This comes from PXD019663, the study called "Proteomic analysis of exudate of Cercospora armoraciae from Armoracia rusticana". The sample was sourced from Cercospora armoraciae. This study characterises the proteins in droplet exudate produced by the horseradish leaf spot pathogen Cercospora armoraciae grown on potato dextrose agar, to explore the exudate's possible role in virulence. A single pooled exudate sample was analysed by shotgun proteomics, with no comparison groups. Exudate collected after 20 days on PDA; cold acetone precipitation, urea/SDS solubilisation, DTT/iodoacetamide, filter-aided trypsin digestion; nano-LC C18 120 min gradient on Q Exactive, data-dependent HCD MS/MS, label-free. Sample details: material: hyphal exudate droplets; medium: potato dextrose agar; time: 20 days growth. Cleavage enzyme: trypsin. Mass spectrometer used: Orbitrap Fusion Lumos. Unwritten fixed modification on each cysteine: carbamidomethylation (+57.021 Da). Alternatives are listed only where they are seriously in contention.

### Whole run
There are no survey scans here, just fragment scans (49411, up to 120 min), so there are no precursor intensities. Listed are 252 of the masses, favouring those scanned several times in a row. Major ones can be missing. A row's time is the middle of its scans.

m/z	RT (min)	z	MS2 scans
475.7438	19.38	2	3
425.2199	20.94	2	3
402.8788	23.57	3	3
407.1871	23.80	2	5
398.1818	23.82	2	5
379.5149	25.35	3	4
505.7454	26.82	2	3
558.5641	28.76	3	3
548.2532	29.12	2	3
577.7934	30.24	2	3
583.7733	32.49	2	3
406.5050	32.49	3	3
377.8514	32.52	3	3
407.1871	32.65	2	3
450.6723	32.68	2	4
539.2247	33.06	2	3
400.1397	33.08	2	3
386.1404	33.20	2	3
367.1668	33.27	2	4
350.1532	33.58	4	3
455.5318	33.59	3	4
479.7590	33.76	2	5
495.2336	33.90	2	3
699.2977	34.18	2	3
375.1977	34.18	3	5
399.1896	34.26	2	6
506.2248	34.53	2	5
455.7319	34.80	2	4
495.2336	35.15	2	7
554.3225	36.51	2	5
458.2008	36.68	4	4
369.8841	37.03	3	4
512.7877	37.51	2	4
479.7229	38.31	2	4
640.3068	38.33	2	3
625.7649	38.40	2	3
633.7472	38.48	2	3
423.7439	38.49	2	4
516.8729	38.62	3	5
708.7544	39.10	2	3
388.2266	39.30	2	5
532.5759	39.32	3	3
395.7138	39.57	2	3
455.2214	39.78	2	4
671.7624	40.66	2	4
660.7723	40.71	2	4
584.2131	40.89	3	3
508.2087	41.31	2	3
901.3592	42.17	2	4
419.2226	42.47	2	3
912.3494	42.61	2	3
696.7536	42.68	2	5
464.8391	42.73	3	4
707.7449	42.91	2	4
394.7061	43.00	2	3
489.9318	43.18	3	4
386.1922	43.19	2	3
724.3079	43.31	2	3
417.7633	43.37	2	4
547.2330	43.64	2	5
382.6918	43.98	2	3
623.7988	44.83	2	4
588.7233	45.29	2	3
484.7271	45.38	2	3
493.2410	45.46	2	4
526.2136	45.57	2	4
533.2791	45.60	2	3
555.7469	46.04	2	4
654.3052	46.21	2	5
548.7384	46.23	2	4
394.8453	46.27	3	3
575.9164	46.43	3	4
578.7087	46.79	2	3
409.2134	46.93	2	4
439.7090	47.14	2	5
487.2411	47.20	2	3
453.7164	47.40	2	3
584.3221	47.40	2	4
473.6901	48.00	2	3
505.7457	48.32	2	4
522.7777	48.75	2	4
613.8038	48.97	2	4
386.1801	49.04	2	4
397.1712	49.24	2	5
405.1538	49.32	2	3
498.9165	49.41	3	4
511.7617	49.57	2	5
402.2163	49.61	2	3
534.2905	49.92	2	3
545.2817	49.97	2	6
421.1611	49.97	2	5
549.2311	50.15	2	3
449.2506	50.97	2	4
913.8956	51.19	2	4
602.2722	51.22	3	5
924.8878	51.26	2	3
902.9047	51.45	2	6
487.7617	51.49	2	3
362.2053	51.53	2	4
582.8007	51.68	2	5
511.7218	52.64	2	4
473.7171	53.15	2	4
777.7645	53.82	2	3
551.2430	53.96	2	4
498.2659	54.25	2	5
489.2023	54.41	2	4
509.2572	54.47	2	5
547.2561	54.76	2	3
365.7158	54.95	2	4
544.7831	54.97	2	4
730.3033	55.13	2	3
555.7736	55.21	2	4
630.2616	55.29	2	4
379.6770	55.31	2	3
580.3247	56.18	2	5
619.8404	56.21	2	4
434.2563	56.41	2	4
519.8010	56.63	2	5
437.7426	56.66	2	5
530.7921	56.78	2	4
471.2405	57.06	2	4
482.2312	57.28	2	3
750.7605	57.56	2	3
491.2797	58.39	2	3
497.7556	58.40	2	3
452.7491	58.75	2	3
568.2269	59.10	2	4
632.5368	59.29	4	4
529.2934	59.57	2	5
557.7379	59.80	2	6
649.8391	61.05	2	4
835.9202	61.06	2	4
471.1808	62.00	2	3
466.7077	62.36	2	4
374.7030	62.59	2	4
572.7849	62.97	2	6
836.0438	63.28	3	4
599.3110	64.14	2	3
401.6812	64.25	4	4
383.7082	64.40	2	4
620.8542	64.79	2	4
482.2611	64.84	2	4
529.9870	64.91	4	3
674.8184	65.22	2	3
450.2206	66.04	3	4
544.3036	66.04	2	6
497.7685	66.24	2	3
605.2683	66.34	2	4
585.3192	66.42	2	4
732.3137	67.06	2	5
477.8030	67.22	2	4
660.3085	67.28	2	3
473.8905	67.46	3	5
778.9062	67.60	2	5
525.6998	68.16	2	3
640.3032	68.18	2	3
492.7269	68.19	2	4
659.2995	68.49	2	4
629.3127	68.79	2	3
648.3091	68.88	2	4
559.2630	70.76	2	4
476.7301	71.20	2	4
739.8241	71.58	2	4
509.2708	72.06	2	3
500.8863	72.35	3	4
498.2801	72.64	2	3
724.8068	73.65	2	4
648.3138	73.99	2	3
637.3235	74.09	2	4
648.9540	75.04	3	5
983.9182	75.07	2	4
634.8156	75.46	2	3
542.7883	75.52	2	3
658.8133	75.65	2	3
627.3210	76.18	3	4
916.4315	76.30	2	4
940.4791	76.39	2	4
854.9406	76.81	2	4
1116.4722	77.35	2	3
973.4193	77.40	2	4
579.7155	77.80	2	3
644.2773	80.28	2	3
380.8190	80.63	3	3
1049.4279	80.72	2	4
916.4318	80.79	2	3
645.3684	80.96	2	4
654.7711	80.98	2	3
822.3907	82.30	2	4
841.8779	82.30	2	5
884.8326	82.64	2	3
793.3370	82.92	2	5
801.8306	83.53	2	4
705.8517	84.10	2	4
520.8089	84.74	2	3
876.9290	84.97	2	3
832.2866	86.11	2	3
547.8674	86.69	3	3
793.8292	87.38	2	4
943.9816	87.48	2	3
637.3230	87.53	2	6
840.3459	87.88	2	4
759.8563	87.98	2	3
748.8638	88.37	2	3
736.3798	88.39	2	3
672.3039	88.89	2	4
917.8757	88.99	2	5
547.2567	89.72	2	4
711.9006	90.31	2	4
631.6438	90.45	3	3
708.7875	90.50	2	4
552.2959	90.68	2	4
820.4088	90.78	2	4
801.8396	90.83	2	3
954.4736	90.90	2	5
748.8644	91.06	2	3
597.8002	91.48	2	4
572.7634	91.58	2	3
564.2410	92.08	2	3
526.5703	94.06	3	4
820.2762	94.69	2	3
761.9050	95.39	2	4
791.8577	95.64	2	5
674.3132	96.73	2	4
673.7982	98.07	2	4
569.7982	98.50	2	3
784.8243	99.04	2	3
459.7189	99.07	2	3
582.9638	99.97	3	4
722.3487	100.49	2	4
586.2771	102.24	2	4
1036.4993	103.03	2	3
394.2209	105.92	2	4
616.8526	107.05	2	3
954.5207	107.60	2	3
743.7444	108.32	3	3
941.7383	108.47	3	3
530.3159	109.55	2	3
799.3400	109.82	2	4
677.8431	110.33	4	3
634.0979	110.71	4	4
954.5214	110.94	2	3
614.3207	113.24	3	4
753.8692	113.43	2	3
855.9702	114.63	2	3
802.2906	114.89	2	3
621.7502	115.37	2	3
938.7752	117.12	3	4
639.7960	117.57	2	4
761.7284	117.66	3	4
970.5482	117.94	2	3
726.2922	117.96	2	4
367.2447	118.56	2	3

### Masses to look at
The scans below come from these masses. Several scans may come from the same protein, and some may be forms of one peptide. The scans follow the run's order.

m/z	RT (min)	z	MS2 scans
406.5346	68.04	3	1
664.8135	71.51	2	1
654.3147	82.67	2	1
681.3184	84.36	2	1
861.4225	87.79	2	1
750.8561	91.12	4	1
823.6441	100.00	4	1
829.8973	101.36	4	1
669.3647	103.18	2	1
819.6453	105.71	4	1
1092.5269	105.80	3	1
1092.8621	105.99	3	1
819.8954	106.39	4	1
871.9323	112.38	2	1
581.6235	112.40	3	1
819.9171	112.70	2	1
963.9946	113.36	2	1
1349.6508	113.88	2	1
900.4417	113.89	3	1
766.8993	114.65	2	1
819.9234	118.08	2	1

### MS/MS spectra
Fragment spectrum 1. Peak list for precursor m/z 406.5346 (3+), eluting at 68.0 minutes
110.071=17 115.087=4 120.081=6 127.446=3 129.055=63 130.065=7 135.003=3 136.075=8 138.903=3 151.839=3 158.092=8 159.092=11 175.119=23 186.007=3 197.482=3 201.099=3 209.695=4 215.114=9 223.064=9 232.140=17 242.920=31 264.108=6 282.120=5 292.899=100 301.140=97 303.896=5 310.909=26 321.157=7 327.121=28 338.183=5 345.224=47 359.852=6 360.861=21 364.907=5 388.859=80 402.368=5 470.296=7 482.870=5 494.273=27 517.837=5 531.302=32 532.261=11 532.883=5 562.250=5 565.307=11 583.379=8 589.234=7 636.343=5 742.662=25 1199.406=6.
Ion assignments: y1 175.119, y2 232.140, y3 345.224, y4 531.302, b3 282.120, b6 589.234, y1-NH3 158.092, y2-NH3 215.114, b3-H2O 264.108, H immonium 110.071, Y immonium 136.075, W immonium 159.092
Assignment: SGHSGYPWLGR via the M+1 peak
Certainty: very high
From: Peptidase M20 dimerisation domain-containing protein (CKM354_001240900, A0A9P3FLY0, Cercospora kikuchii)

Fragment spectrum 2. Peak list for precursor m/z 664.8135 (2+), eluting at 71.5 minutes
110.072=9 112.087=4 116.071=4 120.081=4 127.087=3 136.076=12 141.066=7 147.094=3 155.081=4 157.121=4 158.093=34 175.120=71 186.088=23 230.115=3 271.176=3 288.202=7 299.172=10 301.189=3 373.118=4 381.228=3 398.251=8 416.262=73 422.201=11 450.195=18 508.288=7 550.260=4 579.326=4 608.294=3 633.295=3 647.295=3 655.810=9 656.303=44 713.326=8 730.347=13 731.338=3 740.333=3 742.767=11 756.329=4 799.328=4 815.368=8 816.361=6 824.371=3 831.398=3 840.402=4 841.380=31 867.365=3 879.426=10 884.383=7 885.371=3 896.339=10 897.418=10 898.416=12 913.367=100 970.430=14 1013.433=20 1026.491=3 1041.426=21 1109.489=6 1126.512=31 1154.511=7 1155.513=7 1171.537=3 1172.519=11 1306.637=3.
Ion assignments: y1 175.120, y2 288.202, y3 416.262, y7 879.426, b2 186.088, b3 299.172, b4 450.195, b8 913.367, b9 1041.426, b10 1154.511, y3-H2O 398.251, y8-NH3 1013.433, y9-NH3 1126.512, b8-NH3 896.339, a2 158.093, a3 271.176, a4 422.201, a8 885.371, precursor-H2O^2+ 655.810, precursor-NH3^2+ 656.303, R-NH3 immonium 112.087, Y immonium 136.076, b10 isotope 1155.513
Assignment: NAIEQYGDQLR + a sodium ion in place of a proton (+21.982 Da) (site open)
Certainty: high
From: Probable glucan endo-1,3-beta-glucosidase eglC (CKM354_001220200, A0A9P3L2D1, Cercospora kikuchii)

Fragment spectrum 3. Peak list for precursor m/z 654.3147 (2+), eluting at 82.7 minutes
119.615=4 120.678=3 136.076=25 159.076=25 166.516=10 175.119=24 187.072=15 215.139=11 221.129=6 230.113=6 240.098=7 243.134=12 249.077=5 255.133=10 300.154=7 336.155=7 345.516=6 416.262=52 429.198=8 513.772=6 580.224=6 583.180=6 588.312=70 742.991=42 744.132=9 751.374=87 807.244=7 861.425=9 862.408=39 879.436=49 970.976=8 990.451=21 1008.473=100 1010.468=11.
Against scan 2, the neutral mass is about 21.00 Da lighter. The peaks in common include scan 2's y1, y3 and y7. Moved by the same mass: scan 2's b4 to 429.198.
Ion assignments: y1 175.119, y3 416.262, y5 588.312, y6 751.374, y7 879.436, y8 1008.473, b2 187.072, b3 300.154, b4 429.198, y7-H2O 861.425, y7-NH3 862.408, a2 159.076, internal-IE-CO 215.139, internal-IE 243.134, Y immonium 136.076
Assignment: N[+0.9840]AIEQYGDQLR
Certainty: very high
From: Probable glucan endo-1,3-beta-glucosidase eglC (CKM354_001220200, A0A9P3L2D1, Cercospora kikuchii)

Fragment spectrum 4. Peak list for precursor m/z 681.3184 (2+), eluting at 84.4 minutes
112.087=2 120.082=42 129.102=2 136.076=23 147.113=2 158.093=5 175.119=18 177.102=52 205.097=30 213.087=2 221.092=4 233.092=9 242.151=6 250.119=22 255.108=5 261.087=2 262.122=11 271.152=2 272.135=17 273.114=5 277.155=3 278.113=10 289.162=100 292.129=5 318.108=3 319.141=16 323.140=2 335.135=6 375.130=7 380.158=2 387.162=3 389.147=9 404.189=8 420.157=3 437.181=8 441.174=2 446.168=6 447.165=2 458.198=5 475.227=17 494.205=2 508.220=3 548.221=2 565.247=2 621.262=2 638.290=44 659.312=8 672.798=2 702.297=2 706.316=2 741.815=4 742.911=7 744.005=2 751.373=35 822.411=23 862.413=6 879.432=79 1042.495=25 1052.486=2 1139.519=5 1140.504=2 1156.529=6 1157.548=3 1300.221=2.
Ion assignments: y1 175.119, y2 289.162, y3 404.189, y4 475.227, y5 638.290, y6 751.373, y7 822.411, y8 879.432, y9 1042.495, y10 1156.529, b2 205.097, b3 319.141, y1-NH3 158.093, y2-H2O 271.152, y2-NH3 272.135, y3-NH3 387.162, y4-NH3 458.198, y5-NH3 621.262, y8-NH3 862.413, y10-NH3 1139.519, b7-NH3 706.316, a2 177.102, internal-YG 221.092, internal-GAL 242.151, internal-NY-CO 250.119, internal-LY 277.155, internal-NY 278.113, internal-YGA 292.129, internal-NYG 335.135, R-NH3 immonium 112.087, F immonium 120.082, Y immonium 136.076
Assignment: GFNYGALYADNR via the M+1 peak
Certainty: very high
From: Probable glucan endo-1,3-beta-glucosidase eglC (CKM354_001220200, A0A9P3L2D1, Cercospora kikuchii)

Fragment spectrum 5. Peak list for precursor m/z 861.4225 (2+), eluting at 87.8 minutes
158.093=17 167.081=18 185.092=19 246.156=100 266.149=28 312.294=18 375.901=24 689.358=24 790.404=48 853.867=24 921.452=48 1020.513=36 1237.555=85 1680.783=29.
Ion assignments: y2 246.156, y7 689.358, y8 790.404, y9 921.452, y10 1020.513, y12 1237.555, y1-NH3 158.093, internal-SP-H2O 167.081, internal-SP 185.092
Assignment: LSPSVGCVMTGSIADAR via the M+1 peak
Certainty: high
From: Proteasome subunit alpha type (CKM354_000622000, A0A9P3CR82, Cercospora kikuchii)

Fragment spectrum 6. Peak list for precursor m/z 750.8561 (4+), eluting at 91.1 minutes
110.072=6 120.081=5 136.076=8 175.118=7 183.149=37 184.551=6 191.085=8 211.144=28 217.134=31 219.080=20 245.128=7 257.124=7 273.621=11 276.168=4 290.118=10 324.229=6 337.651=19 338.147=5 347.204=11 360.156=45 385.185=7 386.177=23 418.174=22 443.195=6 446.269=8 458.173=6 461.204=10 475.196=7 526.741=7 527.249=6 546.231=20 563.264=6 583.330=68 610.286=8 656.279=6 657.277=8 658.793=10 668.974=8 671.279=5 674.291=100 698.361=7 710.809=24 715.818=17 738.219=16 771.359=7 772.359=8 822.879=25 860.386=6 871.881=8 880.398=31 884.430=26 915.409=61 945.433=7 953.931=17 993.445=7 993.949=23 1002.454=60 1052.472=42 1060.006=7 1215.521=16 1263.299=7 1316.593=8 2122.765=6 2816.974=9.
Ion assignments: y1 175.118, y2 276.168, y3 347.204, y4 446.269, y5 583.330, y6 698.361, y8 915.409, y9 1052.472, y9^2+ 526.741, y10 1215.521, y11 1316.593, y11^2+ 658.793, y12^2+ 715.818, y13^2+ 772.359, y14^2+ 822.879, y15^2+ 880.398, y16^2+ 953.931, y17^2+ 1002.454, b2 219.080, b3 290.118, b4 418.174, b5 475.196, b6 546.231, b7 674.291, b8 771.359, b9 884.430, y15-NH3^2+ 871.881, y17-H2O^2+ 993.445, y17-NH3^2+ 993.949, b5-NH3 458.173, b7-H2O 656.279, b7-NH3 657.277, a2 191.085, internal-PL-CO 183.149, internal-PL 211.144, internal-PF-CO 217.134, internal-PF 245.128, internal-AQG 257.124, internal-PLI 324.229, internal-PFD 360.156, internal-QGAQ 385.185, internal-PFDT 461.204, H immonium 110.072, F immonium 120.081, Y immonium 136.076
Assignment: M[+15.9949]AAQGAQPLIPFDTLNTYHGCDHVATR
Certainty: very high
From: NTF2-like domain-containing protein (CKM354_001208000, A0A9P3CY09, Cercospora kikuchii)

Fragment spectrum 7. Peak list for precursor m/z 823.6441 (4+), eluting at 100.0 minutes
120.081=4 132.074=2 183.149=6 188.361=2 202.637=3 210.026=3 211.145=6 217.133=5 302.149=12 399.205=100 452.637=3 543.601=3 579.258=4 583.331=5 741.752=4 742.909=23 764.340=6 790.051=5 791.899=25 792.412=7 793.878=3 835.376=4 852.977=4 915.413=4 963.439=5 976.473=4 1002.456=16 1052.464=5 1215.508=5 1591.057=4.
Ion assignments: y5 583.331, y8 915.413, y9 1052.464, y17^2+ 1002.456, b6 579.258, b8 764.340, b9 835.376, b10 963.439, F immonium 120.081
Assignment: AAFM[+15.9949]AAQGAQPLIPFDTLNTYHGCDHVATR via the M+2 peak
Certainty: high
From: NTF2-like domain-containing protein (CKM354_001208000, A0A9P3CY09, Cercospora kikuchii)

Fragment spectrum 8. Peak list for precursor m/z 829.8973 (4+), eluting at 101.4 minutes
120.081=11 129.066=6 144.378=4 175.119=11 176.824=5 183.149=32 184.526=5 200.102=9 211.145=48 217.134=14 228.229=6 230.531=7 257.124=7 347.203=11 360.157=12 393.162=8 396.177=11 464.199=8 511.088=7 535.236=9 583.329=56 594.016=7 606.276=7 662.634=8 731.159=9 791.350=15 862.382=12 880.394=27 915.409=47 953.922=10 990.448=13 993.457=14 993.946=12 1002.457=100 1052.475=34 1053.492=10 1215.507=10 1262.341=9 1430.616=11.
Relative to scan 6, the neutral mass is about 316.16 Da heavier. Recurring here: that scan's y1, y3, y5, y8, y9, y15^2+, y16^2+ and y17^2+. Moved by the same mass: that scan's b2 to 535.236 (b5 here), b3 to 606.276 (b6 here), b5 to 791.350 (b8 here), b6 to 862.382 (b9 here), b7 to 990.448 (b10 here).
Ion assignments: y1 175.119, y3 347.203, y5 583.329, y8 915.409, y9 1052.475, y12 1430.616, y15^2+ 880.394, y16^2+ 953.922, y17^2+ 1002.457, b4 464.199, b5 535.236, b6 606.276, b8 791.350, b9 862.382, b10 990.448, y17-H2O^2+ 993.457, y17-NH3^2+ 993.946, internal-GA 129.066, internal-PL-CO 183.149, internal-AQ 200.102, internal-PL 211.145, internal-AQG 257.124, internal-PFD 360.157, F immonium 120.081
Assignment: [+43.0058]-AAFMAAQGAQPLIPFDTLNTYHGCDHVATR
Certainty: high
From: NTF2-like domain-containing protein (CKM354_001208000, A0A9P3CY09, Cercospora kikuchii)

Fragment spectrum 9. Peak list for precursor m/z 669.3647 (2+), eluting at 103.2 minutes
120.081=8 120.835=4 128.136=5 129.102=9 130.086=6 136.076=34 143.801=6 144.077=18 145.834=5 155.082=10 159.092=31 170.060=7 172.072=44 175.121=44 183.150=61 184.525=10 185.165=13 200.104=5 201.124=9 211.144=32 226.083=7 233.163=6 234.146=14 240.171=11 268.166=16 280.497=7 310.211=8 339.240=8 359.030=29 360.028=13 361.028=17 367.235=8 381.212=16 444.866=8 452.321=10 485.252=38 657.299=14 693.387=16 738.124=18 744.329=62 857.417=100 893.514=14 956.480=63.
Ion assignments: y1 175.121, y3 485.252, y5 657.299, y6 744.329, y7 857.417, y8 956.480, b3 268.166, a3 240.171, internal-GP 155.082, internal-PI-CO 183.150, internal-IS 201.124, internal-PI 211.144, internal-PIV 310.211, internal-GPIV 367.235, F immonium 120.081, Y immonium 136.076
Assignment: IGPIVISGDFYR via the M+1 peak
Certainty: very high
From: Alpha-galactosidase (CKM354_001297600, A0A9P3L2A2, Cercospora kikuchii)

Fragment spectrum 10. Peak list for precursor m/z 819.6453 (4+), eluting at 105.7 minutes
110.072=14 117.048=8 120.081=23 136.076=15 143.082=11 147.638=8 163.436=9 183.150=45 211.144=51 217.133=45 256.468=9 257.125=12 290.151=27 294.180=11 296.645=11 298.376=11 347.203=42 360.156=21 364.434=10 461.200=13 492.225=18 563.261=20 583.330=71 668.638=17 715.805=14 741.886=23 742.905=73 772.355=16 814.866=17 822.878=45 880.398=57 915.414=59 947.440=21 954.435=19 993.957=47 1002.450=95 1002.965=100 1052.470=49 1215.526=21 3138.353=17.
Ion assignments: y3 347.203, y5 583.330, y8 915.414, y9 1052.470, y10 1215.526, y12^2+ 715.805, y13^2+ 772.355, y14^2+ 822.878, y15^2+ 880.398, y17^2+ 1002.450, y17^3+ 668.638, b2 143.082, b3 290.151, b5 492.225, b6 563.261, b10 947.440, y17-NH3^2+ 993.957, internal-PL-CO 183.150, internal-PL 211.144, internal-AQG 257.125, internal-PFD 360.156, internal-PFDT 461.200, H immonium 110.072, F immonium 120.081, Y immonium 136.076
Assignment: AAFMAAQGAQPLIPFDTLNTYHGCDHVATR via the M+2 peak
Certainty: very high
From: NTF2-like domain-containing protein (CKM354_001208000, A0A9P3CY09, Cercospora kikuchii)

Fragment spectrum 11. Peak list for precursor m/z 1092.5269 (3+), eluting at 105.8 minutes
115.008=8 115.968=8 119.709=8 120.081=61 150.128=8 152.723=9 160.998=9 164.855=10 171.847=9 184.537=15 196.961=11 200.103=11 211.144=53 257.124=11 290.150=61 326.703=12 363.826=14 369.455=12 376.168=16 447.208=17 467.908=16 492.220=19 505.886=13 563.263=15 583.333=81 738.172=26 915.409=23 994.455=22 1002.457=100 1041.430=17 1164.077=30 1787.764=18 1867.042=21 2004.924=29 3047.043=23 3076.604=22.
Ion assignments: y5 583.333, y8 915.409, y17^2+ 1002.457, y20^2+ 1164.077, b3 290.150, b5 492.220, b6 563.263, internal-AQ 200.103, internal-PL 211.144, internal-AQG 257.124, F immonium 120.081
Assignment: AAFMAAQGAQPLIPFDTLNTYHGCDHVATR via the M+2 peak
Certainty: low
From: NTF2-like domain-containing protein (CKM354_001208000, A0A9P3CY09, Cercospora kikuchii), if the peptide is right

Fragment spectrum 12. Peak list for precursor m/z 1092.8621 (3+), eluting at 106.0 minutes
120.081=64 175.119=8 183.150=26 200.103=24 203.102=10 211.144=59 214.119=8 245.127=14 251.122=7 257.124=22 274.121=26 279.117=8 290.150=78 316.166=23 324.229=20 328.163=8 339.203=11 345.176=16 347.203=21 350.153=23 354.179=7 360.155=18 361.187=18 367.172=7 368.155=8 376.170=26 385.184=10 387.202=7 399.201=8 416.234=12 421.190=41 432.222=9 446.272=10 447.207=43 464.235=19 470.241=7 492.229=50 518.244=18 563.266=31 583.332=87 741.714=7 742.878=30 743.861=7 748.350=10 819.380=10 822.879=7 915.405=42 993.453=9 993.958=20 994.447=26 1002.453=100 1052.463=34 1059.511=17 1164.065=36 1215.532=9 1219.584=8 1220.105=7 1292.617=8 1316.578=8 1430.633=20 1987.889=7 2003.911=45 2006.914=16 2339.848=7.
Ion assignments: y1 175.119, y3 347.203, y4 446.272, y5 583.332, y8 915.405, y9 1052.463, y10 1215.532, y11 1316.578, y12 1430.633, y14^2+ 822.879, y17 2003.911, y17^2+ 1002.453, y20^2+ 1164.065, b3 290.150, b4 421.190, b5 492.229, b6 563.266, b8 748.350, b9 819.380, y17-H2O^2+ 993.453, y21-NH3^2+ 1219.584, a5 464.235, internal-PL-CO 183.150, internal-AQ 200.103, internal-PL 211.144, internal-PF 245.127, internal-FM-CO 251.122, internal-AQG 257.124, internal-MAA 274.121, internal-FM 279.117, internal-PLI 324.229, internal-AAQG 328.163, internal-QPL 339.203, internal-AFM 350.153, internal-GAQP 354.179, internal-PFD 360.155, internal-QGAQ 385.184, F immonium 120.081, y17-H2O^2+ isotope 993.958
Assignment: AAFMAAQGAQPLIPFDTLNTYHGCDHVATR via the M+3 peak
Certainty: high
From: NTF2-like domain-containing protein (CKM354_001208000, A0A9P3CY09, Cercospora kikuchii)

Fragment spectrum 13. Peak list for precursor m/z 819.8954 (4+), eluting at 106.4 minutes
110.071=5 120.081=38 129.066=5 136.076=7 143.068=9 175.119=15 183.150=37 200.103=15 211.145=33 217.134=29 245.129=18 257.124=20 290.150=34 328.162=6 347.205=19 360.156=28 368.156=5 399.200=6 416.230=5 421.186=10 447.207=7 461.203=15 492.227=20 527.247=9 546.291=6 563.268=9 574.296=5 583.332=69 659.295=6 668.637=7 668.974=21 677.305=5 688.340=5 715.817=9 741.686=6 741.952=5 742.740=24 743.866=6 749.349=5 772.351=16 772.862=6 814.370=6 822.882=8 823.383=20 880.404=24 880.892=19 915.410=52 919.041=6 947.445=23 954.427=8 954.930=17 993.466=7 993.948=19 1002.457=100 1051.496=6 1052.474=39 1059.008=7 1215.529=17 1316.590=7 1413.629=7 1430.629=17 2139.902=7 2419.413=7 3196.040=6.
Ion assignments: y1 175.119, y3 347.205, y5 583.332, y8 915.410, y9 1052.474, y10 1215.529, y11 1316.590, y12 1430.629, y12^2+ 715.817, y13^2+ 772.351, y14^2+ 822.882, y15^2+ 880.404, y17^2+ 1002.457, y17^3+ 668.637, y18^2+ 1059.008, b3 290.150, b4 421.186, b5 492.227, b6 563.268, b10 947.445, y14-NH3^2+ 814.370, y17-H2O^2+ 993.466, y17-NH3^2+ 993.948, internal-GA 129.066, internal-PL-CO 183.150, internal-AQ 200.103, internal-PL 211.145, internal-PF-CO 217.134, internal-PF 245.129, internal-AQG 257.124, internal-AAQG 328.162, internal-PFD 360.156, internal-PFDT 461.203, H immonium 110.071, F immonium 120.081, Y immonium 136.076, y17^3+ isotope 668.974, y14^2+ isotope 823.383
Assignment: AAFMAAQGAQPLIPFDTLNTYHGCDHVATR via the M+3 peak
Certainty: very high
From: NTF2-like domain-containing protein (CKM354_001208000, A0A9P3CY09, Cercospora kikuchii)

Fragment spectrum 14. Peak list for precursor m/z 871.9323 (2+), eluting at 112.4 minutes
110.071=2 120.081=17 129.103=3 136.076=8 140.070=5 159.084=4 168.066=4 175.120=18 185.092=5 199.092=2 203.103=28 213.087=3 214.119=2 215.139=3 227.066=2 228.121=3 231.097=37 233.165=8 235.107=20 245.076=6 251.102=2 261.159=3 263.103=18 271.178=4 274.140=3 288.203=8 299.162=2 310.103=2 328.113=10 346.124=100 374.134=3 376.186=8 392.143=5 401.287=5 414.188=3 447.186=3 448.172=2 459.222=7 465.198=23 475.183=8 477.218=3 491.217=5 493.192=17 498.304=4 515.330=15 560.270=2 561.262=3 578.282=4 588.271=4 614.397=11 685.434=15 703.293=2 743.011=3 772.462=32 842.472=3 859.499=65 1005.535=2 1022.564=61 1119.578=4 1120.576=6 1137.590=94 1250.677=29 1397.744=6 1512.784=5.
Ion assignments: y1 175.120, y2 288.203, y3 401.287, y4 515.330, y5 614.397, y6 685.434, y7 772.462, y8 859.499, y9 1022.564, y10 1137.590, y11 1250.677, y12 1397.744, b2 231.097, b3 346.124, b4 493.192, y2-NH3 271.178, y4-NH3 498.304, y8-NH3 842.472, y9-NH3 1005.535, y10-H2O 1119.578, b2-H2O 213.087, b3-H2O 328.113, b4-H2O 475.183, b5-H2O 588.271, b6-H2O 703.293, a2 203.103, a4 465.198, internal-VN 214.119, internal-ED-H2O 227.066, internal-FI-CO 233.165, internal-DF-CO 235.107, internal-ED 245.076, internal-YS 251.102, internal-FI 261.159, internal-DF 263.103, internal-EDF-H2O 374.134, internal-DFI 376.186, internal-EDF 392.143, internal-DFID 491.217, F immonium 120.081, Y immonium 136.076, y10-H2O isotope 1120.576
Assignment: TEDFIDYSSAVNIIR
Certainty: very high
From: NTF2-like domain-containing protein (CKM354_001208000, A0A9P3CY09, Cercospora kikuchii)

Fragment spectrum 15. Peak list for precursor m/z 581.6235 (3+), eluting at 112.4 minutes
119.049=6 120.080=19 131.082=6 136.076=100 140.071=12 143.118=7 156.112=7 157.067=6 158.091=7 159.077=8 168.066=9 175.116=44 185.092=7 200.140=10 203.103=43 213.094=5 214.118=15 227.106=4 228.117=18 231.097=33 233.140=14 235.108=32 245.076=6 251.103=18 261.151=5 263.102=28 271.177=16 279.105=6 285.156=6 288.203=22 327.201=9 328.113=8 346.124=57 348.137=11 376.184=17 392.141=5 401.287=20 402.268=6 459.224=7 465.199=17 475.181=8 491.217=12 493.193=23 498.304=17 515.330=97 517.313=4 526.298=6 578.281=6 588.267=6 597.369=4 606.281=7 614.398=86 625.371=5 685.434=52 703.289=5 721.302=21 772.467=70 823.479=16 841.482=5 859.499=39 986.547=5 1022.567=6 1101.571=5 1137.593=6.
Same neutral mass as scan 14, in a different charge state and at about the same time. Recurring here: that scan's y3, y4, y5, y6, y7, y8, y9 and y10.
Ion assignments: y2 288.203, y3 401.287, y4 515.330, y5 614.398, y6 685.434, y7 772.467, y8 859.499, y9 1022.567, y10 1137.593, b2 231.097, b3 346.124, b4 493.193, b5 606.281, b6 721.302, y1-NH3 158.091, y2-NH3 271.177, y4-NH3 498.304, y5-NH3 597.369, y8-H2O 841.482, b3-H2O 328.113, b4-H2O 475.181, b5-H2O 588.267, b6-H2O 703.289, a2 203.103, a4 465.199, a5 578.281, internal-SA-CO 131.082, internal-SA 159.077, internal-VN 214.118, internal-DF-CO 235.108, internal-ED 245.076, internal-YS 251.103, internal-DF 263.102, internal-AVN 285.156, internal-VNI 327.201, internal-DFI 376.184, internal-DFID 491.217, F immonium 120.080, Y immonium 136.076
Assignment: TEDFIDYSSAVNIIR
Certainty: very high
From: NTF2-like domain-containing protein (CKM354_001208000, A0A9P3CY09, Cercospora kikuchii)

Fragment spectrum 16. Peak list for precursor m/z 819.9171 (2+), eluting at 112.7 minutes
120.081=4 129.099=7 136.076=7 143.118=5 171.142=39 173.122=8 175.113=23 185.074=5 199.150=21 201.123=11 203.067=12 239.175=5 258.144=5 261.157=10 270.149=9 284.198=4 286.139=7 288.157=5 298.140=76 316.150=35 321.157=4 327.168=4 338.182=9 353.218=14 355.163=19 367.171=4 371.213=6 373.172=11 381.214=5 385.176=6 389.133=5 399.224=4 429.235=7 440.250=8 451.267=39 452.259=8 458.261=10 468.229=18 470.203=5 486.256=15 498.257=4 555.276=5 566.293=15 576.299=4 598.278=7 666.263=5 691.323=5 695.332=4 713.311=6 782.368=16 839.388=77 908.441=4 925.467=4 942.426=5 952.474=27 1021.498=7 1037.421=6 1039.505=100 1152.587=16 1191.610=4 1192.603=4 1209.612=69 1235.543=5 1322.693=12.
Ion assignments: y2 338.182, y3 451.267, y4 566.293, y5 695.332, y6 782.368, y7 839.388, y8 952.474, y9 1039.505, y10 1152.587, y11 1209.612, y12 1322.693, b2 203.067, b3 316.150, b4 429.235, b5 486.256, y2-NH3 321.157, y8-NH3^2+ 468.229, y9-H2O 1021.498, y11-H2O 1191.610, b3-H2O 298.140, a3 288.157, a5 458.261, internal-SI 201.123, internal-GIS 258.144, internal-IIG 284.198, internal-GSED 389.133, Y immonium 136.076
Assignment: DSIIGISIGSEDLYR via the M+1 peak
Certainty: high
From: Probable glucan endo-1,3-beta-glucosidase eglC (CKM354_001220200, A0A9P3L2D1, Cercospora kikuchii)

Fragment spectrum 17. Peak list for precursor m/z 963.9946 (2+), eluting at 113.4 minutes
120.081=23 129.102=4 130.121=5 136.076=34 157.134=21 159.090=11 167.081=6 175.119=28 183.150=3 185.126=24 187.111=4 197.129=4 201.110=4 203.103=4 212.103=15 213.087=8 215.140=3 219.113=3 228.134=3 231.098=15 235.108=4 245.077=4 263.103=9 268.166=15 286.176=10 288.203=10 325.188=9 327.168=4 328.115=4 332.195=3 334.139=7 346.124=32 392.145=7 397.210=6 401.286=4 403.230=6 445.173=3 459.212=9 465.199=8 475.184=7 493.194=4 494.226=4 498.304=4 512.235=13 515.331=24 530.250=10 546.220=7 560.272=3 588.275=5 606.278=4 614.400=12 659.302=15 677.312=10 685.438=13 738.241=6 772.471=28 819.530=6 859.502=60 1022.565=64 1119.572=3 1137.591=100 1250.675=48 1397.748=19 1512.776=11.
Compared with scan 14, the neutral mass is about 184.12 Da heavier. The peaks in common include that scan's y5, y6, y7, y8, y9, y10, y11 and y12. Shifted by that mass: that scan's b3 to 530.250 (b5 here), b4 to 677.312 (b6 here).
Ion assignments: y1 175.119, y2 288.203, y3 401.286, y4 515.331, y5 614.400, y6 685.438, y7 772.471, y8 859.502, y9 1022.565, y10 1137.591, y11 1250.675, y12 1397.748, y13 1512.776, b2 185.126, b3 286.176, b5 530.250, b6 677.312, y4-NH3 498.304, y10-H2O 1119.572, b3-H2O 268.166, b4-H2O 397.210, b5-H2O 512.235, b6-H2O 659.302, a2 157.134, internal-LT-H2O 197.129, internal-TE-CO 203.103, internal-TE-H2O 213.087, internal-LT 215.140, internal-NI 228.134, internal-TE 231.098, internal-DF-CO 235.108, internal-ED 245.077, internal-DF 263.103, internal-TED-H2O 328.115, internal-TED 346.124, internal-EDF 392.145, internal-LTED 459.212, internal-TEDF 493.194, F immonium 120.081, Y immonium 136.076
Assignment: ALTEDFIDYSSAVNIIR
Certainty: very high
From: NTF2-like domain-containing protein (CKM354_001208000, A0A9P3CY09, Cercospora kikuchii)

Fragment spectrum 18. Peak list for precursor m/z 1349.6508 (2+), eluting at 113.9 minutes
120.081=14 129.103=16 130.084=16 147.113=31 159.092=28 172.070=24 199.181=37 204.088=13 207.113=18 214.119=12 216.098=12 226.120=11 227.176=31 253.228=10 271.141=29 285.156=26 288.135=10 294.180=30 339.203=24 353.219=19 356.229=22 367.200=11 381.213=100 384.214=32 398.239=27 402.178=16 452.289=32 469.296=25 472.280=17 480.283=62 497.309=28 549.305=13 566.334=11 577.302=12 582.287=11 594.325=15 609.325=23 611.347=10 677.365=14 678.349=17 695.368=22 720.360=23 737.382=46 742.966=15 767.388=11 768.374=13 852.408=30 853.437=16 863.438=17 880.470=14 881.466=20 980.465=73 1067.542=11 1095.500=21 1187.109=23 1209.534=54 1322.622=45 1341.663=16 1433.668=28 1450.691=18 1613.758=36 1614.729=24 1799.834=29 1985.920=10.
Ion assignments: y1 147.113, y2 294.180, y3 381.213, y4 480.283, y5 609.325, y6 737.382, y7 852.408, y9 980.465, y10 1095.500, y11 1209.534, y12 1322.622, y13 1450.691, y14 1613.758, y15 1799.834, y16 1985.920, b2 227.176, b4 398.239, b5 497.309, b6 611.347, y1-H2O 129.103, y1-NH3 130.084, y6-NH3 720.360, y13-NH3 1433.668, b6-NH3 594.325, b7-NH3 695.368, b8-H2O 880.470, b8-NH3 881.466, b9-NH3 1067.542, a2 199.181, internal-GN 172.070, internal-NV 214.119, internal-NT 216.098, internal-GNV 271.141, internal-LGN 285.156, internal-TW 288.135, internal-NTW 402.178, F immonium 120.081, W immonium 159.092
Assignment: LLGNVNTWWYQLNDGADQEVSFK via the M+1 peak
Certainty: very high
From: Probable glucan endo-1,3-beta-glucosidase eglC (CKM354_001220200, A0A9P3L2D1, Cercospora kikuchii)

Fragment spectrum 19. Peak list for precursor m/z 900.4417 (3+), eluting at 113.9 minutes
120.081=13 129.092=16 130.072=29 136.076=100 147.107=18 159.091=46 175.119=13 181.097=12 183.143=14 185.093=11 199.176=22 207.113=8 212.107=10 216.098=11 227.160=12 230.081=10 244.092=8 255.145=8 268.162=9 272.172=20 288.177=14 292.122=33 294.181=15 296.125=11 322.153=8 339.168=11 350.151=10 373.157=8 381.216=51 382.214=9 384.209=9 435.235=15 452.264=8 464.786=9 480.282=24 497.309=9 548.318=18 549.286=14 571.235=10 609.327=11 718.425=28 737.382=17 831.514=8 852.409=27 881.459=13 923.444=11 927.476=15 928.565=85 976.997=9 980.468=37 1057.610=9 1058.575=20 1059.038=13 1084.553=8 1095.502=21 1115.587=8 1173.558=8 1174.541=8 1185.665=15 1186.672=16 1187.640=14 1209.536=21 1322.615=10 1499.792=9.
Ion assignments: y2 294.181, y3 381.216, y4 480.282, y5 609.327, y6 737.382, y7 852.409, y8 923.444, y9 980.468, y10 1095.502, y11 1209.536, y12 1322.615, b5 497.309, b9 1084.553, b8-NH3 881.459, internal-DGA 244.092, F immonium 120.081, Y immonium 136.076, W immonium 159.091
Assignment: LLGNVNTWWYQLNDGADQEVSFK via the M+2 peak
Certainty: very high
From: Probable glucan endo-1,3-beta-glucosidase eglC (CKM354_001220200, A0A9P3L2D1, Cercospora kikuchii)

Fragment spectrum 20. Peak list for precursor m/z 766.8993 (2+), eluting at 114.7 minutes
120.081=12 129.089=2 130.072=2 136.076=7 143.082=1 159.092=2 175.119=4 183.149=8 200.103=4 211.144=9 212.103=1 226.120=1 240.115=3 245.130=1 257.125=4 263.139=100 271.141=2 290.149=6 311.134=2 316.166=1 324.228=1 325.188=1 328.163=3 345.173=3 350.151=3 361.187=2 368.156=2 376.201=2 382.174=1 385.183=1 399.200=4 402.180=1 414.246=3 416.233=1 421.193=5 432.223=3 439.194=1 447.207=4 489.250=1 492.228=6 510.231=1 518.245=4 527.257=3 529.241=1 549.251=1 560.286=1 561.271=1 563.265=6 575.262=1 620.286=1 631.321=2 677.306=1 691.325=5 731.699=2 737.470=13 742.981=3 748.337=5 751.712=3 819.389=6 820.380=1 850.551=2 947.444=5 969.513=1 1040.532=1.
Ion assignments: y2 263.139, b2 143.082, b3 290.149, b4 421.193, b5 492.228, b6 563.265, b7 691.325, b8 748.337, b9 819.389, b10 947.444, y2-H2O 245.130, internal-PL-CO 183.149, internal-AQ 200.103, internal-PL 211.144, internal-QP 226.120, internal-AQG 257.125, internal-AAQ 271.141, internal-PLI 324.228, internal-AAQG 328.163, internal-AFM 350.151, internal-QGAQ 385.183, internal-MAAQ 402.180, F immonium 120.081
Assignment: AAFMAAQGAQPLIPF
Certainty: very high
From: NTF2-like domain-containing protein (CKM354_001208000, A0A9P3CY09, Cercospora kikuchii)

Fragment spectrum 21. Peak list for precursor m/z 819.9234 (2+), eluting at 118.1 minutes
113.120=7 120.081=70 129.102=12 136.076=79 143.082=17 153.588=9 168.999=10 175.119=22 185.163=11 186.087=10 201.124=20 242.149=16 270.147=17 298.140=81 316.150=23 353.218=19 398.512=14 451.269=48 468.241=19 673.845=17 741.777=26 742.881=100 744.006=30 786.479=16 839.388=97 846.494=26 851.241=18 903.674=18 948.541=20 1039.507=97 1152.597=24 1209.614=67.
Ion assignments: y1 175.119, y3 451.269, y7 839.388, y9 1039.507, y10 1152.597, y11 1209.614, b3 316.150, b3-H2O 298.140, b5-H2O 468.241, internal-SI 201.124, Y immonium 136.076
Assignment: DSIIGISIGSEDLYR via the M+1 peak
Certainty: very high
From: Probable glucan endo-1,3-beta-glucosidase eglC (CKM354_001220200, A0A9P3L2D1, Cercospora kikuchii)

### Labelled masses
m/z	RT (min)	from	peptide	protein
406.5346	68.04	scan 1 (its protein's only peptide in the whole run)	SGHSGYPWLGR via the M+1 peak	Peptidase M20 dimerisation domain-containing protein (A0A9P3FLY0) (rests on one peptide)
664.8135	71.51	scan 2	NAIEQYGDQLR plus a sodium ion in place of a proton (+21.982 Da), site not determined	Probable glucan endo-1,3-beta-glucosidase eglC (A0A9P3L2D1)
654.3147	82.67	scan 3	N[+0.9840]AIEQYGDQLR	Probable glucan endo-1,3-beta-glucosidase eglC (A0A9P3L2D1)
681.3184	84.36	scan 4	GFNYGALYADNR via the M+1 peak	Probable glucan endo-1,3-beta-glucosidase eglC (A0A9P3L2D1)
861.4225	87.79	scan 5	LSPSVGCVMTGSIADAR via the M+1 peak	Proteasome subunit alpha type (A0A9P3CR82)
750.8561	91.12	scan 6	M[+15.9949]AAQGAQPLIPFDTLNTYHGCDHVATR	NTF2-like domain-containing protein (A0A9P3CY09)
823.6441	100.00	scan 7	AAFM[+15.9949]AAQGAQPLIPFDTLNTYHGCDHVATR via the M+2 peak	NTF2-like domain-containing protein (A0A9P3CY09)
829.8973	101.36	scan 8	[+43.0058]-AAFMAAQGAQPLIPFDTLNTYHGCDHVATR	NTF2-like domain-containing protein (A0A9P3CY09)
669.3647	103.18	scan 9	IGPIVISGDFYR via the M+1 peak	Alpha-galactosidase (A0A9P3L2A2)
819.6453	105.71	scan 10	AAFMAAQGAQPLIPFDTLNTYHGCDHVATR via the M+2 peak	NTF2-like domain-containing protein (A0A9P3CY09)
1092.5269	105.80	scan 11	AAFMAAQGAQPLIPFDTLNTYHGCDHVATR via the M+2 peak (uncertain)	NTF2-like domain-containing protein (A0A9P3CY09), if the peptide is right
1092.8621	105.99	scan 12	AAFMAAQGAQPLIPFDTLNTYHGCDHVATR via the M+3 peak	NTF2-like domain-containing protein (A0A9P3CY09)
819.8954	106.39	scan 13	AAFMAAQGAQPLIPFDTLNTYHGCDHVATR via the M+3 peak	NTF2-like domain-containing protein (A0A9P3CY09)
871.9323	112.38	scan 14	TEDFIDYSSAVNIIR	NTF2-like domain-containing protein (A0A9P3CY09)
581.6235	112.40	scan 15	TEDFIDYSSAVNIIR	NTF2-like domain-containing protein (A0A9P3CY09)
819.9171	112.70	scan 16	DSIIGISIGSEDLYR via the M+1 peak	Probable glucan endo-1,3-beta-glucosidase eglC (A0A9P3L2D1)
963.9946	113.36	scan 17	ALTEDFIDYSSAVNIIR	NTF2-like domain-containing protein (A0A9P3CY09)
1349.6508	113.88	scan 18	LLGNVNTWWYQLNDGADQEVSFK via the M+1 peak	Probable glucan endo-1,3-beta-glucosidase eglC (A0A9P3L2D1)
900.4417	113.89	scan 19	LLGNVNTWWYQLNDGADQEVSFK via the M+2 peak	Probable glucan endo-1,3-beta-glucosidase eglC (A0A9P3L2D1)
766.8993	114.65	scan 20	AAFMAAQGAQPLIPF	NTF2-like domain-containing protein (A0A9P3CY09)
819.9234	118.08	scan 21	DSIIGISIGSEDLYR via the M+1 peak	Probable glucan endo-1,3-beta-glucosidase eglC (A0A9P3L2D1)

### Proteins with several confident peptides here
- Scans 2, 3, 4, 16, 18, 19 and 21: 4 peptides of Probable glucan endo-1,3-beta-glucosidase eglC (CKM354_001220200, A0A9P3L2D1, Cercospora kikuchii). These scans cover residues 21-32, 108-133 and 271-293 of its 420 residues.
- Scans 6, 7, 8, 10, 12, 13, 14, 15, 17 and 20: 5 peptides of NTF2-like domain-containing protein (CKM354_001208000, A0A9P3CY09, Cercospora kikuchii). These scans cover residues 101-117 and 136-165 of its 259 residues. Scan 11 may belong here too.